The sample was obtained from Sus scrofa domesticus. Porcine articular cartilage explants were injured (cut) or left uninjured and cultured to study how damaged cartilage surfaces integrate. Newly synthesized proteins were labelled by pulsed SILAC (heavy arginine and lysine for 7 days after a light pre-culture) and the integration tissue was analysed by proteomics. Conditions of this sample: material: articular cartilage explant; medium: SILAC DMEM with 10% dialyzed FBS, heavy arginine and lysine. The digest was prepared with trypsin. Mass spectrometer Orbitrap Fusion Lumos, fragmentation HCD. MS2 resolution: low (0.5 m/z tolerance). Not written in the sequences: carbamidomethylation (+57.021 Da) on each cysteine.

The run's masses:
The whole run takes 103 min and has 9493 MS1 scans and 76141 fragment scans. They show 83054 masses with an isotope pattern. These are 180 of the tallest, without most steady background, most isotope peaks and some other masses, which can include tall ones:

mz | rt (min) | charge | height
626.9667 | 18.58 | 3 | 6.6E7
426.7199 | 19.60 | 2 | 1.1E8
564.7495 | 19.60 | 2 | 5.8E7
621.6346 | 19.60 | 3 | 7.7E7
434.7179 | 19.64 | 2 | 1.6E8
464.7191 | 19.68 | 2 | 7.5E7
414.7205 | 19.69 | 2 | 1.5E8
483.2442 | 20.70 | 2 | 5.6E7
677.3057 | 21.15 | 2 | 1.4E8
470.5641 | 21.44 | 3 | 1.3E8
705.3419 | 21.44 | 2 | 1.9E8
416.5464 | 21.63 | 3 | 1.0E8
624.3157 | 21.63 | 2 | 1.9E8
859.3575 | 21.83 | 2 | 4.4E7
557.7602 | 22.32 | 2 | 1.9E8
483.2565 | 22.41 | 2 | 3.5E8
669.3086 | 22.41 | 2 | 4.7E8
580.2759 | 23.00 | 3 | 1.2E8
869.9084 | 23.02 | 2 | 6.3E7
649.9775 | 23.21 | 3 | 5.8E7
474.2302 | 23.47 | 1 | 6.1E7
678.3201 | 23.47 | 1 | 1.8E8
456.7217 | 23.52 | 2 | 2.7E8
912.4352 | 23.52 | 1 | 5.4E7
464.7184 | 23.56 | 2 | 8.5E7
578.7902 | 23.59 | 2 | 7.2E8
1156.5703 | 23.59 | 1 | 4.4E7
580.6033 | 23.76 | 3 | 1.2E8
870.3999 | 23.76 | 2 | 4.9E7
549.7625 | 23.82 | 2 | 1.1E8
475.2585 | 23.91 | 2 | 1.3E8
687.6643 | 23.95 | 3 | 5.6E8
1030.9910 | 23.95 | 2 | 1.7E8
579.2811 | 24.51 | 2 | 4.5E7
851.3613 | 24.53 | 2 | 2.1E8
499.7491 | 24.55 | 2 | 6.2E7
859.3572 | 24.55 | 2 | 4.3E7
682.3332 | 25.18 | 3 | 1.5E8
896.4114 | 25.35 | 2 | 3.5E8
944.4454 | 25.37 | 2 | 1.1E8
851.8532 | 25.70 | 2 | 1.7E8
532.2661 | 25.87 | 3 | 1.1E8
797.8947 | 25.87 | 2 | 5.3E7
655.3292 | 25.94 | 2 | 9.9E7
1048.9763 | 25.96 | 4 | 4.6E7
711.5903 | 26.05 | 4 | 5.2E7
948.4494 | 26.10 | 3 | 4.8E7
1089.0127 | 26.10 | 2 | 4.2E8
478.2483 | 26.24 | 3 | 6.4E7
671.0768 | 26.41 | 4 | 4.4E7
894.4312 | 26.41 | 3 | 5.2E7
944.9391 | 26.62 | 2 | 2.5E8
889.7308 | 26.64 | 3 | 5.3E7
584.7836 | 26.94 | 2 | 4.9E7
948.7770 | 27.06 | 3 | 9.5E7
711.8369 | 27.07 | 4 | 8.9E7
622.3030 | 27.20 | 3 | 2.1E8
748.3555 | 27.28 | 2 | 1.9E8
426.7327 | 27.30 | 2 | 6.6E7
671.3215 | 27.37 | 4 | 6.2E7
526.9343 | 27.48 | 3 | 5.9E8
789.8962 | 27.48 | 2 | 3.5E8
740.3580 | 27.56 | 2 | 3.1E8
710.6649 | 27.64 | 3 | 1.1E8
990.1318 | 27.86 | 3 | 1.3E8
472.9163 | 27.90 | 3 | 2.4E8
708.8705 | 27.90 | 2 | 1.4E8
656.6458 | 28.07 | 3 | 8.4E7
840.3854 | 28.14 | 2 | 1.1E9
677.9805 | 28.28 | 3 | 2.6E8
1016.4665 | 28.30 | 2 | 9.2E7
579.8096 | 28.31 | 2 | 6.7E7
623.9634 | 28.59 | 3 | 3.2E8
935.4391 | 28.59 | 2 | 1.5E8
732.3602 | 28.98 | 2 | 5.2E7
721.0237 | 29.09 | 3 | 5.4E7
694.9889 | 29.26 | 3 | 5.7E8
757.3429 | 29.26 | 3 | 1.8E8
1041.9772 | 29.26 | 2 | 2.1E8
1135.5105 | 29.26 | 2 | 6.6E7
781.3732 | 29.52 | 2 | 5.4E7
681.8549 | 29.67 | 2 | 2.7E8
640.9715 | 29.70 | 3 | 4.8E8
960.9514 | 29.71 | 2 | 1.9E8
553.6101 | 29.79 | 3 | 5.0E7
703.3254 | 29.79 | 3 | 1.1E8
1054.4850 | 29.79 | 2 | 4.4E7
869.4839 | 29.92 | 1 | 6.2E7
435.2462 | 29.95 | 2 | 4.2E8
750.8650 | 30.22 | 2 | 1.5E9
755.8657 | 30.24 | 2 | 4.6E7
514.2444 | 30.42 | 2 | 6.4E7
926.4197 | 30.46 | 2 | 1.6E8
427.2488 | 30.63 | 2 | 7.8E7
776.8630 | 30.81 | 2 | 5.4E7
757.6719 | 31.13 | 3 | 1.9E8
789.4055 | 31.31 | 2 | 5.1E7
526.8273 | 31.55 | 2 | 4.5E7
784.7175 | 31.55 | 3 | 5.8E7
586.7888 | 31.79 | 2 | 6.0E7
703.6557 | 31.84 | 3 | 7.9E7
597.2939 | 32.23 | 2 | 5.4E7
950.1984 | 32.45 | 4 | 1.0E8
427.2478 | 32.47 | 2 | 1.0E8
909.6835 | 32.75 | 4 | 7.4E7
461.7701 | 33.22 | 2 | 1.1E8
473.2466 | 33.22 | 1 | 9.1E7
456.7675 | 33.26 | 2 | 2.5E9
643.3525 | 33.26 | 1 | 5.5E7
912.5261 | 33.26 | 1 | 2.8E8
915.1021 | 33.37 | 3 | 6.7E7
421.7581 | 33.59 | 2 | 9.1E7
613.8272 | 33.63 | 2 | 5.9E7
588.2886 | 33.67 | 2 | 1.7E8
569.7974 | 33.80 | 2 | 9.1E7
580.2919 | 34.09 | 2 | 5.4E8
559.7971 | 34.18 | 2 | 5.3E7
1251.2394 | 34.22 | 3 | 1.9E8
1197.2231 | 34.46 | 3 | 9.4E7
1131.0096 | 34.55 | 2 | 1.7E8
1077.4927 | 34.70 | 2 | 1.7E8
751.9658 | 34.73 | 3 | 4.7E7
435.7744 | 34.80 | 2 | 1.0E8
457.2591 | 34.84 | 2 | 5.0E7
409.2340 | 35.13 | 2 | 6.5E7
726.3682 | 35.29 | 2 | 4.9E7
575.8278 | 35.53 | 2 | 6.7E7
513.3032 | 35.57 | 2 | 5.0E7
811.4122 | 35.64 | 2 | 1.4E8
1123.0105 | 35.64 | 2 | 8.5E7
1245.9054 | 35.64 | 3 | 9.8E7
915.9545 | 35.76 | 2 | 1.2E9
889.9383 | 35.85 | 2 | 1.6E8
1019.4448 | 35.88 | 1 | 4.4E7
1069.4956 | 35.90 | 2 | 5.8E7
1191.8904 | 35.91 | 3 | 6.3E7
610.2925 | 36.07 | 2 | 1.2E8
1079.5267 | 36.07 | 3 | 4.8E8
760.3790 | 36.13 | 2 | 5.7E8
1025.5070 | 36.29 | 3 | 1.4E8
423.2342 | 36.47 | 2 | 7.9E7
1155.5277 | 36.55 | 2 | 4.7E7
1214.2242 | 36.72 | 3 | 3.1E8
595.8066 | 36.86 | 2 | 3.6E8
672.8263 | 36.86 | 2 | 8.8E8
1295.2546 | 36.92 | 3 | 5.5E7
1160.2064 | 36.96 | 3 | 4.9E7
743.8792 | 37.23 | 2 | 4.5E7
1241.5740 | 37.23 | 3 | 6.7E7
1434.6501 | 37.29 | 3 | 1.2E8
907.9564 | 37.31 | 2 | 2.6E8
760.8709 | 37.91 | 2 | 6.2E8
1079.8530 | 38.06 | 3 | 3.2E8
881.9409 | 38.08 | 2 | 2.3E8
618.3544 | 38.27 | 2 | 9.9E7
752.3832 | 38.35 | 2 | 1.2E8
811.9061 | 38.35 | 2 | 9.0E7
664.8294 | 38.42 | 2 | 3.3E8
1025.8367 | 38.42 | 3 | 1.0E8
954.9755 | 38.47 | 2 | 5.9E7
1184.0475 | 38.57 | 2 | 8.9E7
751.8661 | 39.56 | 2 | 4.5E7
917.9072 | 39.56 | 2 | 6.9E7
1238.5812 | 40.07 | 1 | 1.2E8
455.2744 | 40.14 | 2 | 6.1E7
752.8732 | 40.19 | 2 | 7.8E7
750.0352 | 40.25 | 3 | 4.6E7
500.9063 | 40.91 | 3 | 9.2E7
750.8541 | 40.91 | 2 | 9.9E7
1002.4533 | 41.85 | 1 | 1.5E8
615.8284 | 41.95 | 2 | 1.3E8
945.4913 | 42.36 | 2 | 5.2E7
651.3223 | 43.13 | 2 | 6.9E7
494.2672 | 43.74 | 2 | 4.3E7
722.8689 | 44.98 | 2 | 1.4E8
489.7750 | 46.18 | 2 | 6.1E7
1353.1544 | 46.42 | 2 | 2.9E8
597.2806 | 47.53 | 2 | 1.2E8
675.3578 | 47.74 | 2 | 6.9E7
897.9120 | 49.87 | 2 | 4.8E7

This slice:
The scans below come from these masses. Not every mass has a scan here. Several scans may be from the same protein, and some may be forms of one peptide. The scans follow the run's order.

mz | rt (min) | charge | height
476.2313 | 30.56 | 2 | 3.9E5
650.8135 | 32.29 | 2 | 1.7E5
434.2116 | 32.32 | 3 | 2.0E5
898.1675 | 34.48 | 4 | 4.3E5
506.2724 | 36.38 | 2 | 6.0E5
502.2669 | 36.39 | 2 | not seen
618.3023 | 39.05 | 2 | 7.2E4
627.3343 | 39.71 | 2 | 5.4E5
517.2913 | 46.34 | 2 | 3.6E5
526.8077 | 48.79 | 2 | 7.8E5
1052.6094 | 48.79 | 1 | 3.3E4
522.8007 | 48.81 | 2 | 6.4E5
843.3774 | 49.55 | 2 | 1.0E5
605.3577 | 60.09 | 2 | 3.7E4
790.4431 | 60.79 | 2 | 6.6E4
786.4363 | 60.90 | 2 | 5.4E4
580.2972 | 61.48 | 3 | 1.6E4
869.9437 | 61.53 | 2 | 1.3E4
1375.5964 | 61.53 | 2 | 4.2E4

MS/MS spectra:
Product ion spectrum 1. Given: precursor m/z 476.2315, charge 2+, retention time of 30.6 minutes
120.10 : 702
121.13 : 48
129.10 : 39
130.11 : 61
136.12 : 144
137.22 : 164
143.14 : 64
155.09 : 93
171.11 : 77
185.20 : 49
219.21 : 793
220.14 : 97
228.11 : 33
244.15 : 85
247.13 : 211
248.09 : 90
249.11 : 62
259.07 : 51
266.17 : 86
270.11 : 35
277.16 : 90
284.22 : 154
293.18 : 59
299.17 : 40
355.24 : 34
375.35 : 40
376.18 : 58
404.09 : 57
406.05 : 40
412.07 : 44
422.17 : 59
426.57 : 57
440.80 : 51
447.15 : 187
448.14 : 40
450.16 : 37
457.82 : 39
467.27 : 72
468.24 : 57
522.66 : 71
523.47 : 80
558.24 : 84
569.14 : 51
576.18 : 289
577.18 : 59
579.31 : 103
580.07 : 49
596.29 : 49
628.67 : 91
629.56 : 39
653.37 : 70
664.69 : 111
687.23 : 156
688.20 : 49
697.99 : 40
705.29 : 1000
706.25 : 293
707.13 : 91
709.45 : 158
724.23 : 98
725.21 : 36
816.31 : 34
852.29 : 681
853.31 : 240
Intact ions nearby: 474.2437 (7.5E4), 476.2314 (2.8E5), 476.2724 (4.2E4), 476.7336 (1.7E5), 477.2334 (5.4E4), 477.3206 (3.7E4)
Ions assigned:
- y1, 155.09
- y2, 284.22
- y3, 447.15
- y4, 576.18
- y5, 705.29
- y6, 852.29
- b2, 247.13
- b3, 376.18
- y1-H2O, 137.22
- y2-H2O, 266.17
- y4-H2O, 558.24
- y5-H2O, 687.23
- a2, 219.21
- imm F, 120.10
- imm Y, 136.12
- y3 iso1, 448.14
- y4 iso1, 577.18
- y5 iso1, 706.25
- y6 iso1, 853.31
Possible sequences: {"VFEEYEK[Label:13C(6)15N(2)]": 0.99}
Protein: Annexin (ANXA8, A0A8D1VJG8)

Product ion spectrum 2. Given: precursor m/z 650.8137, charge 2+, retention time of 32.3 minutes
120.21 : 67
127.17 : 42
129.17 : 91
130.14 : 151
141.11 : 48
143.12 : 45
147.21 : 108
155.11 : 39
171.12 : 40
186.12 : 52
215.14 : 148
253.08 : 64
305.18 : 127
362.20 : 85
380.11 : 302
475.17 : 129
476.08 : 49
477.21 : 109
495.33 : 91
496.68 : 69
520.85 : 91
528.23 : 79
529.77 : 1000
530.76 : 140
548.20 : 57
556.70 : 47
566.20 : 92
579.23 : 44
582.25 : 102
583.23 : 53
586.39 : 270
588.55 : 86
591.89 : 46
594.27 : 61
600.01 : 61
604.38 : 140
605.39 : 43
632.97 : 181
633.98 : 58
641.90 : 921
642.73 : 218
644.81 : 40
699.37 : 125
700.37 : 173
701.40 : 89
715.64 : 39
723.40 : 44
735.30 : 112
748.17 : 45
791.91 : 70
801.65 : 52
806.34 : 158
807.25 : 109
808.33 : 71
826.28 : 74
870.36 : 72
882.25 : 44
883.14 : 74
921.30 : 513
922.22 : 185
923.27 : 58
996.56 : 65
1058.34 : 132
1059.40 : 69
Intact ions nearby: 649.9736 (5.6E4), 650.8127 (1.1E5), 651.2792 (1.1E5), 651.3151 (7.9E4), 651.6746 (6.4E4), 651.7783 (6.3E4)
Ions assigned:
- y1, 147.21
- y3, 305.18
- y5, 475.17
- y6, 604.38
- y7, 735.30
- y8, 806.34
- y9, 921.30
- y10, 1058.34
- y10²⁺, 529.77
- b3, 380.11
- b4, 495.33
- b5, 566.20
- b7, 826.28
- b8, 883.14
- b9, 996.56
- y1-H2O, 129.17
- y1-NH3, 130.14
- y10-H2O²⁺, 520.85
- b3-H2O, 362.20
- b4-H2O, 477.21
- b5-H2O, 548.20
- a2, 215.14
- y11²⁺ or y6-H2O, 586.39
- prec-H2O²⁺, 641.90
- y5 iso1, 476.08
- y6 iso1, 605.39
- y9 iso1, 922.22
- y10 iso1, 1059.40
Possible sequences: {"ELHDAMEGLGTK": 0.99}
Protein: Annexin (ANXA8, A0A8D1VJG8)

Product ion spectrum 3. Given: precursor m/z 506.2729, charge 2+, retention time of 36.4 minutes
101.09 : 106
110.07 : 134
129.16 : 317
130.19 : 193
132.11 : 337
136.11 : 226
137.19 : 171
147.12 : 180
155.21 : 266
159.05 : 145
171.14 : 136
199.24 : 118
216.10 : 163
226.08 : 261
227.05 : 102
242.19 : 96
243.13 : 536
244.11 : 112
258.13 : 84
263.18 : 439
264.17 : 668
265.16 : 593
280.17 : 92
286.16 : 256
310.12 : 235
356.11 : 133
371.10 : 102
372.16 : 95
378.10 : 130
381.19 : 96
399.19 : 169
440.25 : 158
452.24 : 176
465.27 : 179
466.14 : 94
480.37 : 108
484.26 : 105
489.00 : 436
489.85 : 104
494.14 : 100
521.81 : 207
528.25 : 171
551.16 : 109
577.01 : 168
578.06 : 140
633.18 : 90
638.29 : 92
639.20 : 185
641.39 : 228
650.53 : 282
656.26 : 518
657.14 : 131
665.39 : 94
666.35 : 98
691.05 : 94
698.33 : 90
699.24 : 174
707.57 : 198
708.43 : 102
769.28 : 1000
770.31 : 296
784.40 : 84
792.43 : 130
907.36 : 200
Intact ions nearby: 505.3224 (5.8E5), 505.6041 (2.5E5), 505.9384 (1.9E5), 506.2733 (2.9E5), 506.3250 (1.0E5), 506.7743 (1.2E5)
Ions assigned:
- y1, 155.21
- y2, 286.16
- y3, 399.19
- y4, 528.25
- y5, 656.26
- y6, 769.28
- b2, 243.13
- b3, 356.11
- b4, 484.26
- y3-H2O, 381.19
- b2-NH3, 226.08
- y5 iso1, 657.14
- y6 iso1, 770.31
Possible sequences: {"NQLQEIMK[Label:13C(6)15N(2)]": 0.99}
Protein: Annexin (ANXA8, A0A8D1VJG8)

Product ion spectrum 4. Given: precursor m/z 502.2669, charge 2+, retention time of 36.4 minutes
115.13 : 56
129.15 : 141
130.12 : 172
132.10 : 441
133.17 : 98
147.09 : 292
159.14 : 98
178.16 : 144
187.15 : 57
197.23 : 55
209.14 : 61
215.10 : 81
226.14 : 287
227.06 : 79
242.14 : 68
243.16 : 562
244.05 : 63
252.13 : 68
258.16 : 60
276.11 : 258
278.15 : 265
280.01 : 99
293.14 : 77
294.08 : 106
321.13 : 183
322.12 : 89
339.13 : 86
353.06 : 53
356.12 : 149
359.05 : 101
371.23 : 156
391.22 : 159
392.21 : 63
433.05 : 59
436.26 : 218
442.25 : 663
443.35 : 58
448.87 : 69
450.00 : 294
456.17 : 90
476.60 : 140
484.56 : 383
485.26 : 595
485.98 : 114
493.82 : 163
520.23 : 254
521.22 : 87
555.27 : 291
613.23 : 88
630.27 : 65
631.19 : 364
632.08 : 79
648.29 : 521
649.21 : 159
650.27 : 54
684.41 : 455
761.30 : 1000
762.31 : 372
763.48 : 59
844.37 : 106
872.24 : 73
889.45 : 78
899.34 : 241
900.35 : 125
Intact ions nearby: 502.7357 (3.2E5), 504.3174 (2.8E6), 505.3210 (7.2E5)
Against scan 3, this peptide measures about 8.01 Da lighter. Shared peaks include scan 3's b2 and b3. Moved by the same mass: scan 3's y1 to 147.09, y2 to 278.15, y3 to 391.22, y4 to 520.23, y5 to 648.29.
Ions assigned:
- y1, 147.09
- y2, 278.15
- y3, 391.22
- y4, 520.23
- y5, 648.29
- y6, 761.30
- y7, 889.45
- b2, 243.16
- b3, 356.12
- b5, 613.23
- y1-H2O, 129.15
- y1-NH3, 130.12
- y5-H2O, 630.27
- b2-NH3, 226.14
- b3-NH3, 339.13
- a2, 215.10
- y4 iso1, 521.22
- y5 iso1, 649.21
- y6 iso1, 762.31
Possible sequences: {"NQLQEIMK": 0.99}
Protein: Annexin (ANXA8, A0A8D1VJG8)

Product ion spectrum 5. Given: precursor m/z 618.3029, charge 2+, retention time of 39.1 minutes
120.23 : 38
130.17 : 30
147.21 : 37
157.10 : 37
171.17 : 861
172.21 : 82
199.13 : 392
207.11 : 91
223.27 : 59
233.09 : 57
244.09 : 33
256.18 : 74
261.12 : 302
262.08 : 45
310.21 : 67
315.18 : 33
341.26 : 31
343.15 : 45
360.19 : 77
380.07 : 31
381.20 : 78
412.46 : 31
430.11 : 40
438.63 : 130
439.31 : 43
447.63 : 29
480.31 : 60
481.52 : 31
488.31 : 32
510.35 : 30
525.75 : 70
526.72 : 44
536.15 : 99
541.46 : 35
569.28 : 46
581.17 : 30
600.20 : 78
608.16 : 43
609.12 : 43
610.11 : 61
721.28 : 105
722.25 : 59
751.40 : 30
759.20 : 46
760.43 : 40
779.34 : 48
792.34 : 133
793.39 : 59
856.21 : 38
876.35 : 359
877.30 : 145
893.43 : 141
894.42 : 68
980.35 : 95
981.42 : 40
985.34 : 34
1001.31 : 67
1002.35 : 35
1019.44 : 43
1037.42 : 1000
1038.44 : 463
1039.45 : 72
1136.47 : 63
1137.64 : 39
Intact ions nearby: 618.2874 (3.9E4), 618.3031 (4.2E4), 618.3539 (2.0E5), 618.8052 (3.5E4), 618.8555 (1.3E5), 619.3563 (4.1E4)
Ions assigned:
- y1, 147.21
- y2, 310.21
- y4, 536.15
- y8, 876.35
- y8²⁺, 438.63
- y9²⁺, 488.31
- b2, 261.12
- b3, 360.19
- y1-NH3, 130.17
- a2, 233.09
- y8 iso1, 877.30
Possible sequences: {"MEVPGSVPEYK": 0.99}
Protein: Mannose-6-phosphate isomerase (A0A8D0U8G3)

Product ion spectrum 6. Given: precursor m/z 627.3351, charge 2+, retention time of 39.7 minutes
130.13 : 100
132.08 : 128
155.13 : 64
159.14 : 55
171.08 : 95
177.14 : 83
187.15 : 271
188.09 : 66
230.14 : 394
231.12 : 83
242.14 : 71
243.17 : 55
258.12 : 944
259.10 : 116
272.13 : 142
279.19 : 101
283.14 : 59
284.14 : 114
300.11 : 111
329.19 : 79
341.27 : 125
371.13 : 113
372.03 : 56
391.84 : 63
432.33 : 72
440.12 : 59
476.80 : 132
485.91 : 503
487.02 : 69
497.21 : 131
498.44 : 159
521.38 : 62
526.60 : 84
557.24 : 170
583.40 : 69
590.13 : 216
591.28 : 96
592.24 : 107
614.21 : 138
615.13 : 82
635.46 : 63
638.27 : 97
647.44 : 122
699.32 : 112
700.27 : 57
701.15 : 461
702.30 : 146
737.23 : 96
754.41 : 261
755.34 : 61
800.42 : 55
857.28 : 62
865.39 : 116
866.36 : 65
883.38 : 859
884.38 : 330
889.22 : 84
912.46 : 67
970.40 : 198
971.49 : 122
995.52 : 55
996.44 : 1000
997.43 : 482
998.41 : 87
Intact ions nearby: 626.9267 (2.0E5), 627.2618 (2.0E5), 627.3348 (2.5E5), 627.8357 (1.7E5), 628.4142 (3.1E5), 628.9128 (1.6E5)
Ions assigned:
- y1, 155.13
- y3, 341.27
- y4, 440.12
- y5, 497.21
- y7, 754.41
- y8, 883.38
- y9, 996.44
- b2, 258.12
- b3, 371.13
- y8-H2O, 865.39
- a2, 230.14
- imm W, 159.14
- y7 iso1, 755.34
- y8 iso1, 884.38
- y9 iso1, 997.43
Possible sequences: {"AWIEQEGVSVK[Label:13C(6)15N(2)]": 0.99}
Protein: a variant or close relative of Annexin (ANXA8, A0A8D1VJG8)

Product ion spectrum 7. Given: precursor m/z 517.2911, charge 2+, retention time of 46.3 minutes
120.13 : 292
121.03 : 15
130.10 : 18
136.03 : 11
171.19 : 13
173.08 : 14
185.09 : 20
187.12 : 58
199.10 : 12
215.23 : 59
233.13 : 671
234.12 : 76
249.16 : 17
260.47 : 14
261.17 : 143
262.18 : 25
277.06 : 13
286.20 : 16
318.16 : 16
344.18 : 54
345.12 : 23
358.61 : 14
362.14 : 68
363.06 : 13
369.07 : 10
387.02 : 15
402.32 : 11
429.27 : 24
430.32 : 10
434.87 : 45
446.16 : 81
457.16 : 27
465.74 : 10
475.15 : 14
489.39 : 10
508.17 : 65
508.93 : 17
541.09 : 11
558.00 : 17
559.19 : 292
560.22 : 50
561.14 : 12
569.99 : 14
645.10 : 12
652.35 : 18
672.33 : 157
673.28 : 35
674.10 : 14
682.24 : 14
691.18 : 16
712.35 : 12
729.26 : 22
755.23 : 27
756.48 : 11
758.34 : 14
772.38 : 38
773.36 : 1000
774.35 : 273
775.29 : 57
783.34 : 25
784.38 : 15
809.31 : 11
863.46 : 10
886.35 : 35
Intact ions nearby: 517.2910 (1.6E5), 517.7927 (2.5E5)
Ions assigned:
- y1, 185.09
- y3, 446.16
- y4, 559.19
- y5, 672.33
- y6, 773.36
- y7, 886.35
- b2, 261.17
- b3, 362.14
- y3-NH3, 429.27
- b3-H2O, 344.18
- b4-H2O, 457.16
- a2, 233.13
- prec-H2O²⁺, 508.17
- b3 iso1, 363.06
- y4 iso1, 560.22
- y5 iso1, 673.28
- y6 iso1, 774.35
Possible sequences: {"FITILCTR[Label:13C(6)15N(4)]": 0.99}
Protein: Annexin (ANXA8, A0A8D1VJG8)

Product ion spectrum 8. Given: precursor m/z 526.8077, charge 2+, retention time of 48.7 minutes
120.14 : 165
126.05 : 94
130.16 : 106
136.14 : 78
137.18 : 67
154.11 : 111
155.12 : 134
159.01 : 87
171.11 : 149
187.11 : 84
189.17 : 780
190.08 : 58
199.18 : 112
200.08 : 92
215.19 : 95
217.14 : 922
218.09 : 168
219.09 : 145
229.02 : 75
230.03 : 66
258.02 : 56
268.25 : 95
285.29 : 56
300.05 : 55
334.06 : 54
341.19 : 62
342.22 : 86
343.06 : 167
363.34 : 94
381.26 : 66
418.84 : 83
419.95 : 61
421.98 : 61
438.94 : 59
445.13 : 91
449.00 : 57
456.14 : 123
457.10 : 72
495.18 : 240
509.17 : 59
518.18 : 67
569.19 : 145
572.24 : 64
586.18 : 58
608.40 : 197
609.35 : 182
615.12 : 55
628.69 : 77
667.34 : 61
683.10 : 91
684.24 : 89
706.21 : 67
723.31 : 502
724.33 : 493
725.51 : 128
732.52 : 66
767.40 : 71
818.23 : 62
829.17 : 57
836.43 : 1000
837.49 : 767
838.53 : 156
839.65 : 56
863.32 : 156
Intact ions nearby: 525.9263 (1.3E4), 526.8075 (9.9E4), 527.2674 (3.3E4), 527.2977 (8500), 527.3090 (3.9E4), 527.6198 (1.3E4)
Ions assigned:
- y1, 155.12
- y2, 268.25
- y3, 381.26
- y4, 495.18
- y5, 608.40
- y6, 723.31
- y7, 836.43
- y7²⁺, 418.84
- b2, 217.14
- b4, 445.13
- y3-H2O, 363.34
- b2-H2O, 199.18
- b7-H2O, 767.40
- a2, 189.17
Possible sequences: {"SEIDLNLIK[Label:13C(6)15N(2)]": 0.99}
Protein: Annexin (ANXA8, A0A8D1VJG8)

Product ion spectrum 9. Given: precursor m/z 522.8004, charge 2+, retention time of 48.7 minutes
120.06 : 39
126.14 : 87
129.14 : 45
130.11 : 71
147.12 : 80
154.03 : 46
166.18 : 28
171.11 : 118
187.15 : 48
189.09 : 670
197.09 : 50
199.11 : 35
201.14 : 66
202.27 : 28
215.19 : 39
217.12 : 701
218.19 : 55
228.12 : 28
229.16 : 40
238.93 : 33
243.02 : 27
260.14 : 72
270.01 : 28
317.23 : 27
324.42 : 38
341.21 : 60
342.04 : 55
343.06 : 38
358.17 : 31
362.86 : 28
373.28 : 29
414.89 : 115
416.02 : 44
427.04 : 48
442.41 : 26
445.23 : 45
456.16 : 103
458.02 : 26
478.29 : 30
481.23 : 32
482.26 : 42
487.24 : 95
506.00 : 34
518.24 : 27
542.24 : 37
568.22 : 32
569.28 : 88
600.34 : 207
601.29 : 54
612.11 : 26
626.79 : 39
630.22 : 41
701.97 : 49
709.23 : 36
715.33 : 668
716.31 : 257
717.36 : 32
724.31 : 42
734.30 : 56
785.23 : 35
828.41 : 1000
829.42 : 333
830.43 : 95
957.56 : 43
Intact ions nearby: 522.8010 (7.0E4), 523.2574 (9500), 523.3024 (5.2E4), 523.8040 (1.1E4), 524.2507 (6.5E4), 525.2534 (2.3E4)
Against scan 8, the neutral mass is about 8.01 Da lighter. Recurring here: scan 8's b2 and b4. Moved by the same mass: that scan's y1 to 147.12, y2 to 260.14, y3 to 373.28, y4 to 487.24, y5 to 600.34.
Ions assigned:
- y1, 147.12
- y2, 260.14
- y3, 373.28
- y4, 487.24
- y5, 600.34
- y6, 715.33
- y6²⁺, 358.17
- y7, 828.41
- y7²⁺, 414.89
- y8, 957.56
- b2, 217.12
- b4, 445.23
- y1-NH3, 130.11
- b2-H2O, 199.11
- b4-H2O, 427.04
- a2, 189.09
- y5 iso1, 601.29
- y6 iso1, 716.31
- y7 iso1, 829.42
Possible sequences: {"SEIDLNLIK": 0.99}
Protein: Annexin (ANXA8, A0A8D1VJG8)

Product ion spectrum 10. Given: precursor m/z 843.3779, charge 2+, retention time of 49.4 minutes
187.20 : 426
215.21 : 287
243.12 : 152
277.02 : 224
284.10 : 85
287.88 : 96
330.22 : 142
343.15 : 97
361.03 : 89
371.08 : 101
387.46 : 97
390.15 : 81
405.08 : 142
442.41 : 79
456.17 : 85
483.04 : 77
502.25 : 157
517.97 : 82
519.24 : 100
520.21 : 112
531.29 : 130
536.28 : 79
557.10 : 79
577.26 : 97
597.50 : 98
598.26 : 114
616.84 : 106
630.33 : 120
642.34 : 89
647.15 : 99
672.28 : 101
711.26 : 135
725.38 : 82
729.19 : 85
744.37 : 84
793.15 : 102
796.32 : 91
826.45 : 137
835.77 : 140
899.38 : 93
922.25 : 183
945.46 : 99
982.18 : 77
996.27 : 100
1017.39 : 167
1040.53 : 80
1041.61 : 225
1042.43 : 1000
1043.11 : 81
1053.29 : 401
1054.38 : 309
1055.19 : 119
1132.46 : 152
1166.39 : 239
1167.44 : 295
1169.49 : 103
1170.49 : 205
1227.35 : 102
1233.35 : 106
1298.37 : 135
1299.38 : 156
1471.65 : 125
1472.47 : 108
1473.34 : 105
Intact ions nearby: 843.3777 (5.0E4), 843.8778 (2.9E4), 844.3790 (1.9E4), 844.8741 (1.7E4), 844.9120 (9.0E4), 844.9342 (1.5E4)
Ions assigned:
- y5, 577.26
- y7, 793.15
- y8, 922.25
- y9, 1053.29
- y10, 1166.39
- y13, 1471.65
- b5, 520.21
- b3-H2O, 284.10
- b4-H2O, 371.08
- a2, 187.20
- a4, 361.03
- y9 iso1, 1054.38
- y13 iso1, 1472.47
Possible sequences: {"TLSSMIMEDTSGDYK[Label:13C(6)15N(2)]": 0.90}
Protein: Annexin (ANXA8, A0A8D1VJG8)

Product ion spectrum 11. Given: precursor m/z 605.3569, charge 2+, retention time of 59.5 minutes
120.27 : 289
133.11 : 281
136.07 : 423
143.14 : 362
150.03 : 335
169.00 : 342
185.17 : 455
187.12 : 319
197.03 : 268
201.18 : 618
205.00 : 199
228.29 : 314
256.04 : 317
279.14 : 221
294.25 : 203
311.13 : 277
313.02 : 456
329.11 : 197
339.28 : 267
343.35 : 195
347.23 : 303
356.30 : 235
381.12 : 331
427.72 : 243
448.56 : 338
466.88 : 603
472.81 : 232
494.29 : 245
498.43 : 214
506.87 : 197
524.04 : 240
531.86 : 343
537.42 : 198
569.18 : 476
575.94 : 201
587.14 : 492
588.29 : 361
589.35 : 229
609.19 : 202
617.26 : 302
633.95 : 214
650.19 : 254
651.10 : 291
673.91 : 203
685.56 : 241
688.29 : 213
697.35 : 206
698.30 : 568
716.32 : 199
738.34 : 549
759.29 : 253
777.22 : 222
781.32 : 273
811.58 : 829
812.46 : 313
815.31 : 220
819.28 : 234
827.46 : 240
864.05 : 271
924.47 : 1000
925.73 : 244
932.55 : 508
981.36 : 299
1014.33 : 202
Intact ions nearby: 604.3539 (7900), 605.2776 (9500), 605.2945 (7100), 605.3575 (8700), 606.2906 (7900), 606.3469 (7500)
Ions assigned:
- y1, 185.17
- y3, 343.35
- y5, 569.18
- y6, 698.30
- y7, 811.58
- y8, 924.47
- b2, 187.12
- b2-H2O, 169.00
- b4-H2O, 381.12
- b5-H2O, 494.29
- y7 iso1, 812.46
Possible sequences: {"EGVIIEILASR[Label:13C(6)15N(4)]": 0.99}
Protein: Annexin (ANXA8, A0A8D1VJG8)

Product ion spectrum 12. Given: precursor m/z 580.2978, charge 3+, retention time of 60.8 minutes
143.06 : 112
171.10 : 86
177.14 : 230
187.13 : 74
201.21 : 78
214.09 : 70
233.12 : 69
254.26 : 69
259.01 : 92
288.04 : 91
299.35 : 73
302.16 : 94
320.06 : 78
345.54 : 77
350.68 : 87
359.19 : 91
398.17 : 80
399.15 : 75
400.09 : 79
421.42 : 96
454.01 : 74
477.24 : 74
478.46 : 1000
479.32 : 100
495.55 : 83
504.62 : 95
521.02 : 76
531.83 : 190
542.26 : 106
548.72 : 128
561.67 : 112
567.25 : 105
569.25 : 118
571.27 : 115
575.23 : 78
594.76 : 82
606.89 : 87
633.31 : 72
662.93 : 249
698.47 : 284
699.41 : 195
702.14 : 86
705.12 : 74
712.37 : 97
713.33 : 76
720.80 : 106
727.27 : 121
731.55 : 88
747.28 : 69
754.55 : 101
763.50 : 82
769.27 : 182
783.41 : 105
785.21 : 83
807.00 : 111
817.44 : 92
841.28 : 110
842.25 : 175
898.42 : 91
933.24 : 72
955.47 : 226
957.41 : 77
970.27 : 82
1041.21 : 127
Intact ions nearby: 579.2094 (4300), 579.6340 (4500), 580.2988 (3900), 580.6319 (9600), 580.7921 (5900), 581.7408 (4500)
Ions assigned:
- y2, 254.26
- y3²⁺, 177.14
- y5, 567.25
- y6, 698.47
- y7, 769.27
- y8, 898.42
- b7, 712.37
- b8, 841.28
- b8²⁺, 421.42
- b9, 970.27
- b10, 1041.21
- b10²⁺, 521.02
- y10²⁺ or a6, 571.27
Possible sequences: {"SETHGSLEEAMLTVVK[Label:13C(6)15N(2)]": 0.99}
Protein: Annexin (ANXA8, A0A8D1VJG8)

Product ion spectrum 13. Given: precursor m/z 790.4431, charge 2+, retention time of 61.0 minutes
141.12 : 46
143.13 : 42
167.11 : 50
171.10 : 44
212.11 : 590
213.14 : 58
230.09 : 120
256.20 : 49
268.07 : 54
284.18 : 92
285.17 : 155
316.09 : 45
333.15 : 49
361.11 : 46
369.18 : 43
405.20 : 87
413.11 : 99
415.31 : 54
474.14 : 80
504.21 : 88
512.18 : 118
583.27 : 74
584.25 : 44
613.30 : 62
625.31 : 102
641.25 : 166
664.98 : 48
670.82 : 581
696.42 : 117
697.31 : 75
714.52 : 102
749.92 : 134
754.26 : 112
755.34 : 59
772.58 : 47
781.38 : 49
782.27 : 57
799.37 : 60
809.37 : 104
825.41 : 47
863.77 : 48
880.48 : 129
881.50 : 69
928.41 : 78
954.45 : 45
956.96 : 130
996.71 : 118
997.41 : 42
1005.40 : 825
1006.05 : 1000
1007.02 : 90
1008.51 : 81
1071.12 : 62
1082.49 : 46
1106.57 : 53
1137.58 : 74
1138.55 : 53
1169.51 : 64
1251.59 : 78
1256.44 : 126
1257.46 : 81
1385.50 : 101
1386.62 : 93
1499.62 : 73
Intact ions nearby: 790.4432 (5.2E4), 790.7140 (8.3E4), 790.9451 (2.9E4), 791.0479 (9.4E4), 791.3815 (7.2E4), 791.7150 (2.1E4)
Ions assigned:
- y2, 256.20
- y3, 369.18
- y5, 583.27
- y6, 696.42
- y7, 809.37
- y7²⁺, 405.20
- y8, 880.48
- y9, 1008.51
- y10, 1137.58
- y11, 1251.59
- b2, 171.10
- b10, 997.41
- b8-NH3, 754.26
- a2, 143.13
- a5, 415.31
- prec-H2O²⁺, 781.38
- b8-NH3 iso1, 755.34
- y8 iso1, 881.50
- y10 iso1, 1138.55
Possible sequences: {"GIGTNEQAIIDVLTK[Label:13C(6)15N(2)]": 0.90}
Protein: Annexin (ANXA8, A0A8D1VJG8)

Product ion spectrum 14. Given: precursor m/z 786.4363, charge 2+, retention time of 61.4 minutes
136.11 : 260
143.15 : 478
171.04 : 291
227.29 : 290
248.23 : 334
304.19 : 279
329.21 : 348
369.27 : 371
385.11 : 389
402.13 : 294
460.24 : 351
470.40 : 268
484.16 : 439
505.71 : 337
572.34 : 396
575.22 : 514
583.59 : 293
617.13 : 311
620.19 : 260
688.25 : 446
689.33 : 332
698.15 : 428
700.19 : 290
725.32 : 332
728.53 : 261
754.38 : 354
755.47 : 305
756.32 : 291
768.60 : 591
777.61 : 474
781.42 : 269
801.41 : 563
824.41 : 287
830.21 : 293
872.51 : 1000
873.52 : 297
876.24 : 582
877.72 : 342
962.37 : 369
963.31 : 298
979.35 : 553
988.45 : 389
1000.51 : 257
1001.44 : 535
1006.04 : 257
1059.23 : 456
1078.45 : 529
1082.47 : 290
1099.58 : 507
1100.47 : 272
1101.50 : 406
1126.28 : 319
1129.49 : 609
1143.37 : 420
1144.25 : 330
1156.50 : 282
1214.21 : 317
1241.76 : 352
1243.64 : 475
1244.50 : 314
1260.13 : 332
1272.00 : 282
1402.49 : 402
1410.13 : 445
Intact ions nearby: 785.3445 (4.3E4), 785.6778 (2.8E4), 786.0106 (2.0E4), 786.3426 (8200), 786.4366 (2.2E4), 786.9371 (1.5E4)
Against scan 13, the neutral mass is about 8.01 Da lighter. Shared peaks include that scan's b2. Shifted by that mass: that scan's y2 to 248.23, y5 to 575.22, y6 to 688.25, y7 to 801.41, y8 to 872.51.
Ions assigned:
- y2, 248.23
- y4, 460.24
- y5, 575.22
- y6, 688.25
- y7, 801.41
- y8, 872.51
- y9, 1000.51
- y10, 1129.49
- y11, 1243.64
- b2, 171.04
- b4, 329.21
- b7, 700.19
- a2, 143.15
- prec-H2O²⁺, 777.61
- y8 iso1, 873.52
- y11 iso1, 1244.50
Possible sequences: {"GIGTNEQAIIDVLTK": 0.99}
Protein: Annexin (ANXA8, A0A8D1VJG8)

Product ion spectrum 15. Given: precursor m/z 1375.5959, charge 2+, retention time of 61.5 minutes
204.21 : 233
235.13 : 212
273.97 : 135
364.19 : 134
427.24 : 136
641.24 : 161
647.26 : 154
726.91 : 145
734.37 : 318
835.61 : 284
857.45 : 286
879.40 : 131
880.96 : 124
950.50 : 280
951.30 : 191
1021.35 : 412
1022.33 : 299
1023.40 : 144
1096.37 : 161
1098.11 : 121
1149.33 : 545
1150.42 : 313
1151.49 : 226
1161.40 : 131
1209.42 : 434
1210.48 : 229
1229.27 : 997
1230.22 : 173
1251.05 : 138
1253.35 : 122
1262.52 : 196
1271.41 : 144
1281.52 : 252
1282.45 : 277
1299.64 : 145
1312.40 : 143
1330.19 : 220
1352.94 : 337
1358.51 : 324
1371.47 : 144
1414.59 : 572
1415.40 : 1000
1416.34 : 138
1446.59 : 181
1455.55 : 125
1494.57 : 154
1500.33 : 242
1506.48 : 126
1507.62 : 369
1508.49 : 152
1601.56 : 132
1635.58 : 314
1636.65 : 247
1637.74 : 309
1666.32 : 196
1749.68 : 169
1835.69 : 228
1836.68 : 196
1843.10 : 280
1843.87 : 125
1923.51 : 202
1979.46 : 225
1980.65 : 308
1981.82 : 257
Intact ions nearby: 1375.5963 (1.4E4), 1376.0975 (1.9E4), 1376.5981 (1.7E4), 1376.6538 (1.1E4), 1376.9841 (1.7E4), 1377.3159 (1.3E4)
Ions assigned:
- y3, 427.24
- y5, 647.26
- y6, 734.37
- y7, 835.61
- y8, 950.50
- y9, 1021.35
- y10, 1149.33
- y11, 1262.52
- y13, 1506.48
- y14, 1635.58
- y16, 1835.69
- b2, 235.13
- b3, 364.19
- b14, 1601.56
- y8 iso1, 951.30
- y9 iso1, 1022.33
- y10 iso1, 1150.42
- y14 iso1, 1636.65
- y16 iso1, 1836.68
Possible sequences: {"AYEEDYGSSLEEDIQADTSGYLER[Label:13C(6)15N(4)]": 0.99}
Protein: Annexin (ANXA8, A0A8D1VJG8)

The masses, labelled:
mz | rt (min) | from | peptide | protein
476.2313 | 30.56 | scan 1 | VFEEYEK[Label:13C(6)15N(2)] | ANXA8
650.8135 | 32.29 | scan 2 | ELHDAMEGLGTK | ANXA8
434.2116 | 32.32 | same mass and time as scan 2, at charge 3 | ELHDAMEGLGTK | ANXA8
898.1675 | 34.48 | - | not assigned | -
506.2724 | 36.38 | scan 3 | NQLQEIMK[Label:13C(6)15N(2)] | ANXA8
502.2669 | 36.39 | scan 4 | NQLQEIMK | ANXA8
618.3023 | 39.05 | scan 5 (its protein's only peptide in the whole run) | MEVPGSVPEYK | Mannose-6-phosphate isomerase (A0A8D0U8G3) (rests on one peptide)
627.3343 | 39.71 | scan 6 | AWIEQEGVSVK[Label:13C(6)15N(2)] | a variant or close relative of ANXA8
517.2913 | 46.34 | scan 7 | FITILCTR[Label:13C(6)15N(4)] | ANXA8
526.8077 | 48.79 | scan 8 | SEIDLNLIK[Label:13C(6)15N(2)] | ANXA8
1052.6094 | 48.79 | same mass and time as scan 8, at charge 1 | SEIDLNLIK[Label:13C(6)15N(2)] | ANXA8
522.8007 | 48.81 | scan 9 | SEIDLNLIK | ANXA8
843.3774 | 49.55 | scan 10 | TLSSMIMEDTSGDYK[Label:13C(6)15N(2)] | ANXA8
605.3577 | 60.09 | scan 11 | EGVIIEILASR[Label:13C(6)15N(4)] | ANXA8
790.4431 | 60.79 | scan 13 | GIGTNEQAIIDVLTK[Label:13C(6)15N(2)] | ANXA8
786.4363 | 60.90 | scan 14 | GIGTNEQAIIDVLTK | ANXA8
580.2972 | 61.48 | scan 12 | SETHGSLEEAMLTVVK[Label:13C(6)15N(2)] | ANXA8
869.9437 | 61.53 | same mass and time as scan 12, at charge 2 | SETHGSLEEAMLTVVK[Label:13C(6)15N(2)] | ANXA8
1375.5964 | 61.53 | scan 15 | AYEEDYGSSLEEDIQADTSGYLER[Label:13C(6)15N(4)] | ANXA8

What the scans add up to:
- Scans 1, 2, 3, 4, 6, 7, 8, 9, 10, 11, 12, 13, 14 and 15: 11 peptides of Annexin (ANXA8, A0A8D1VJG8) or of its close relatives.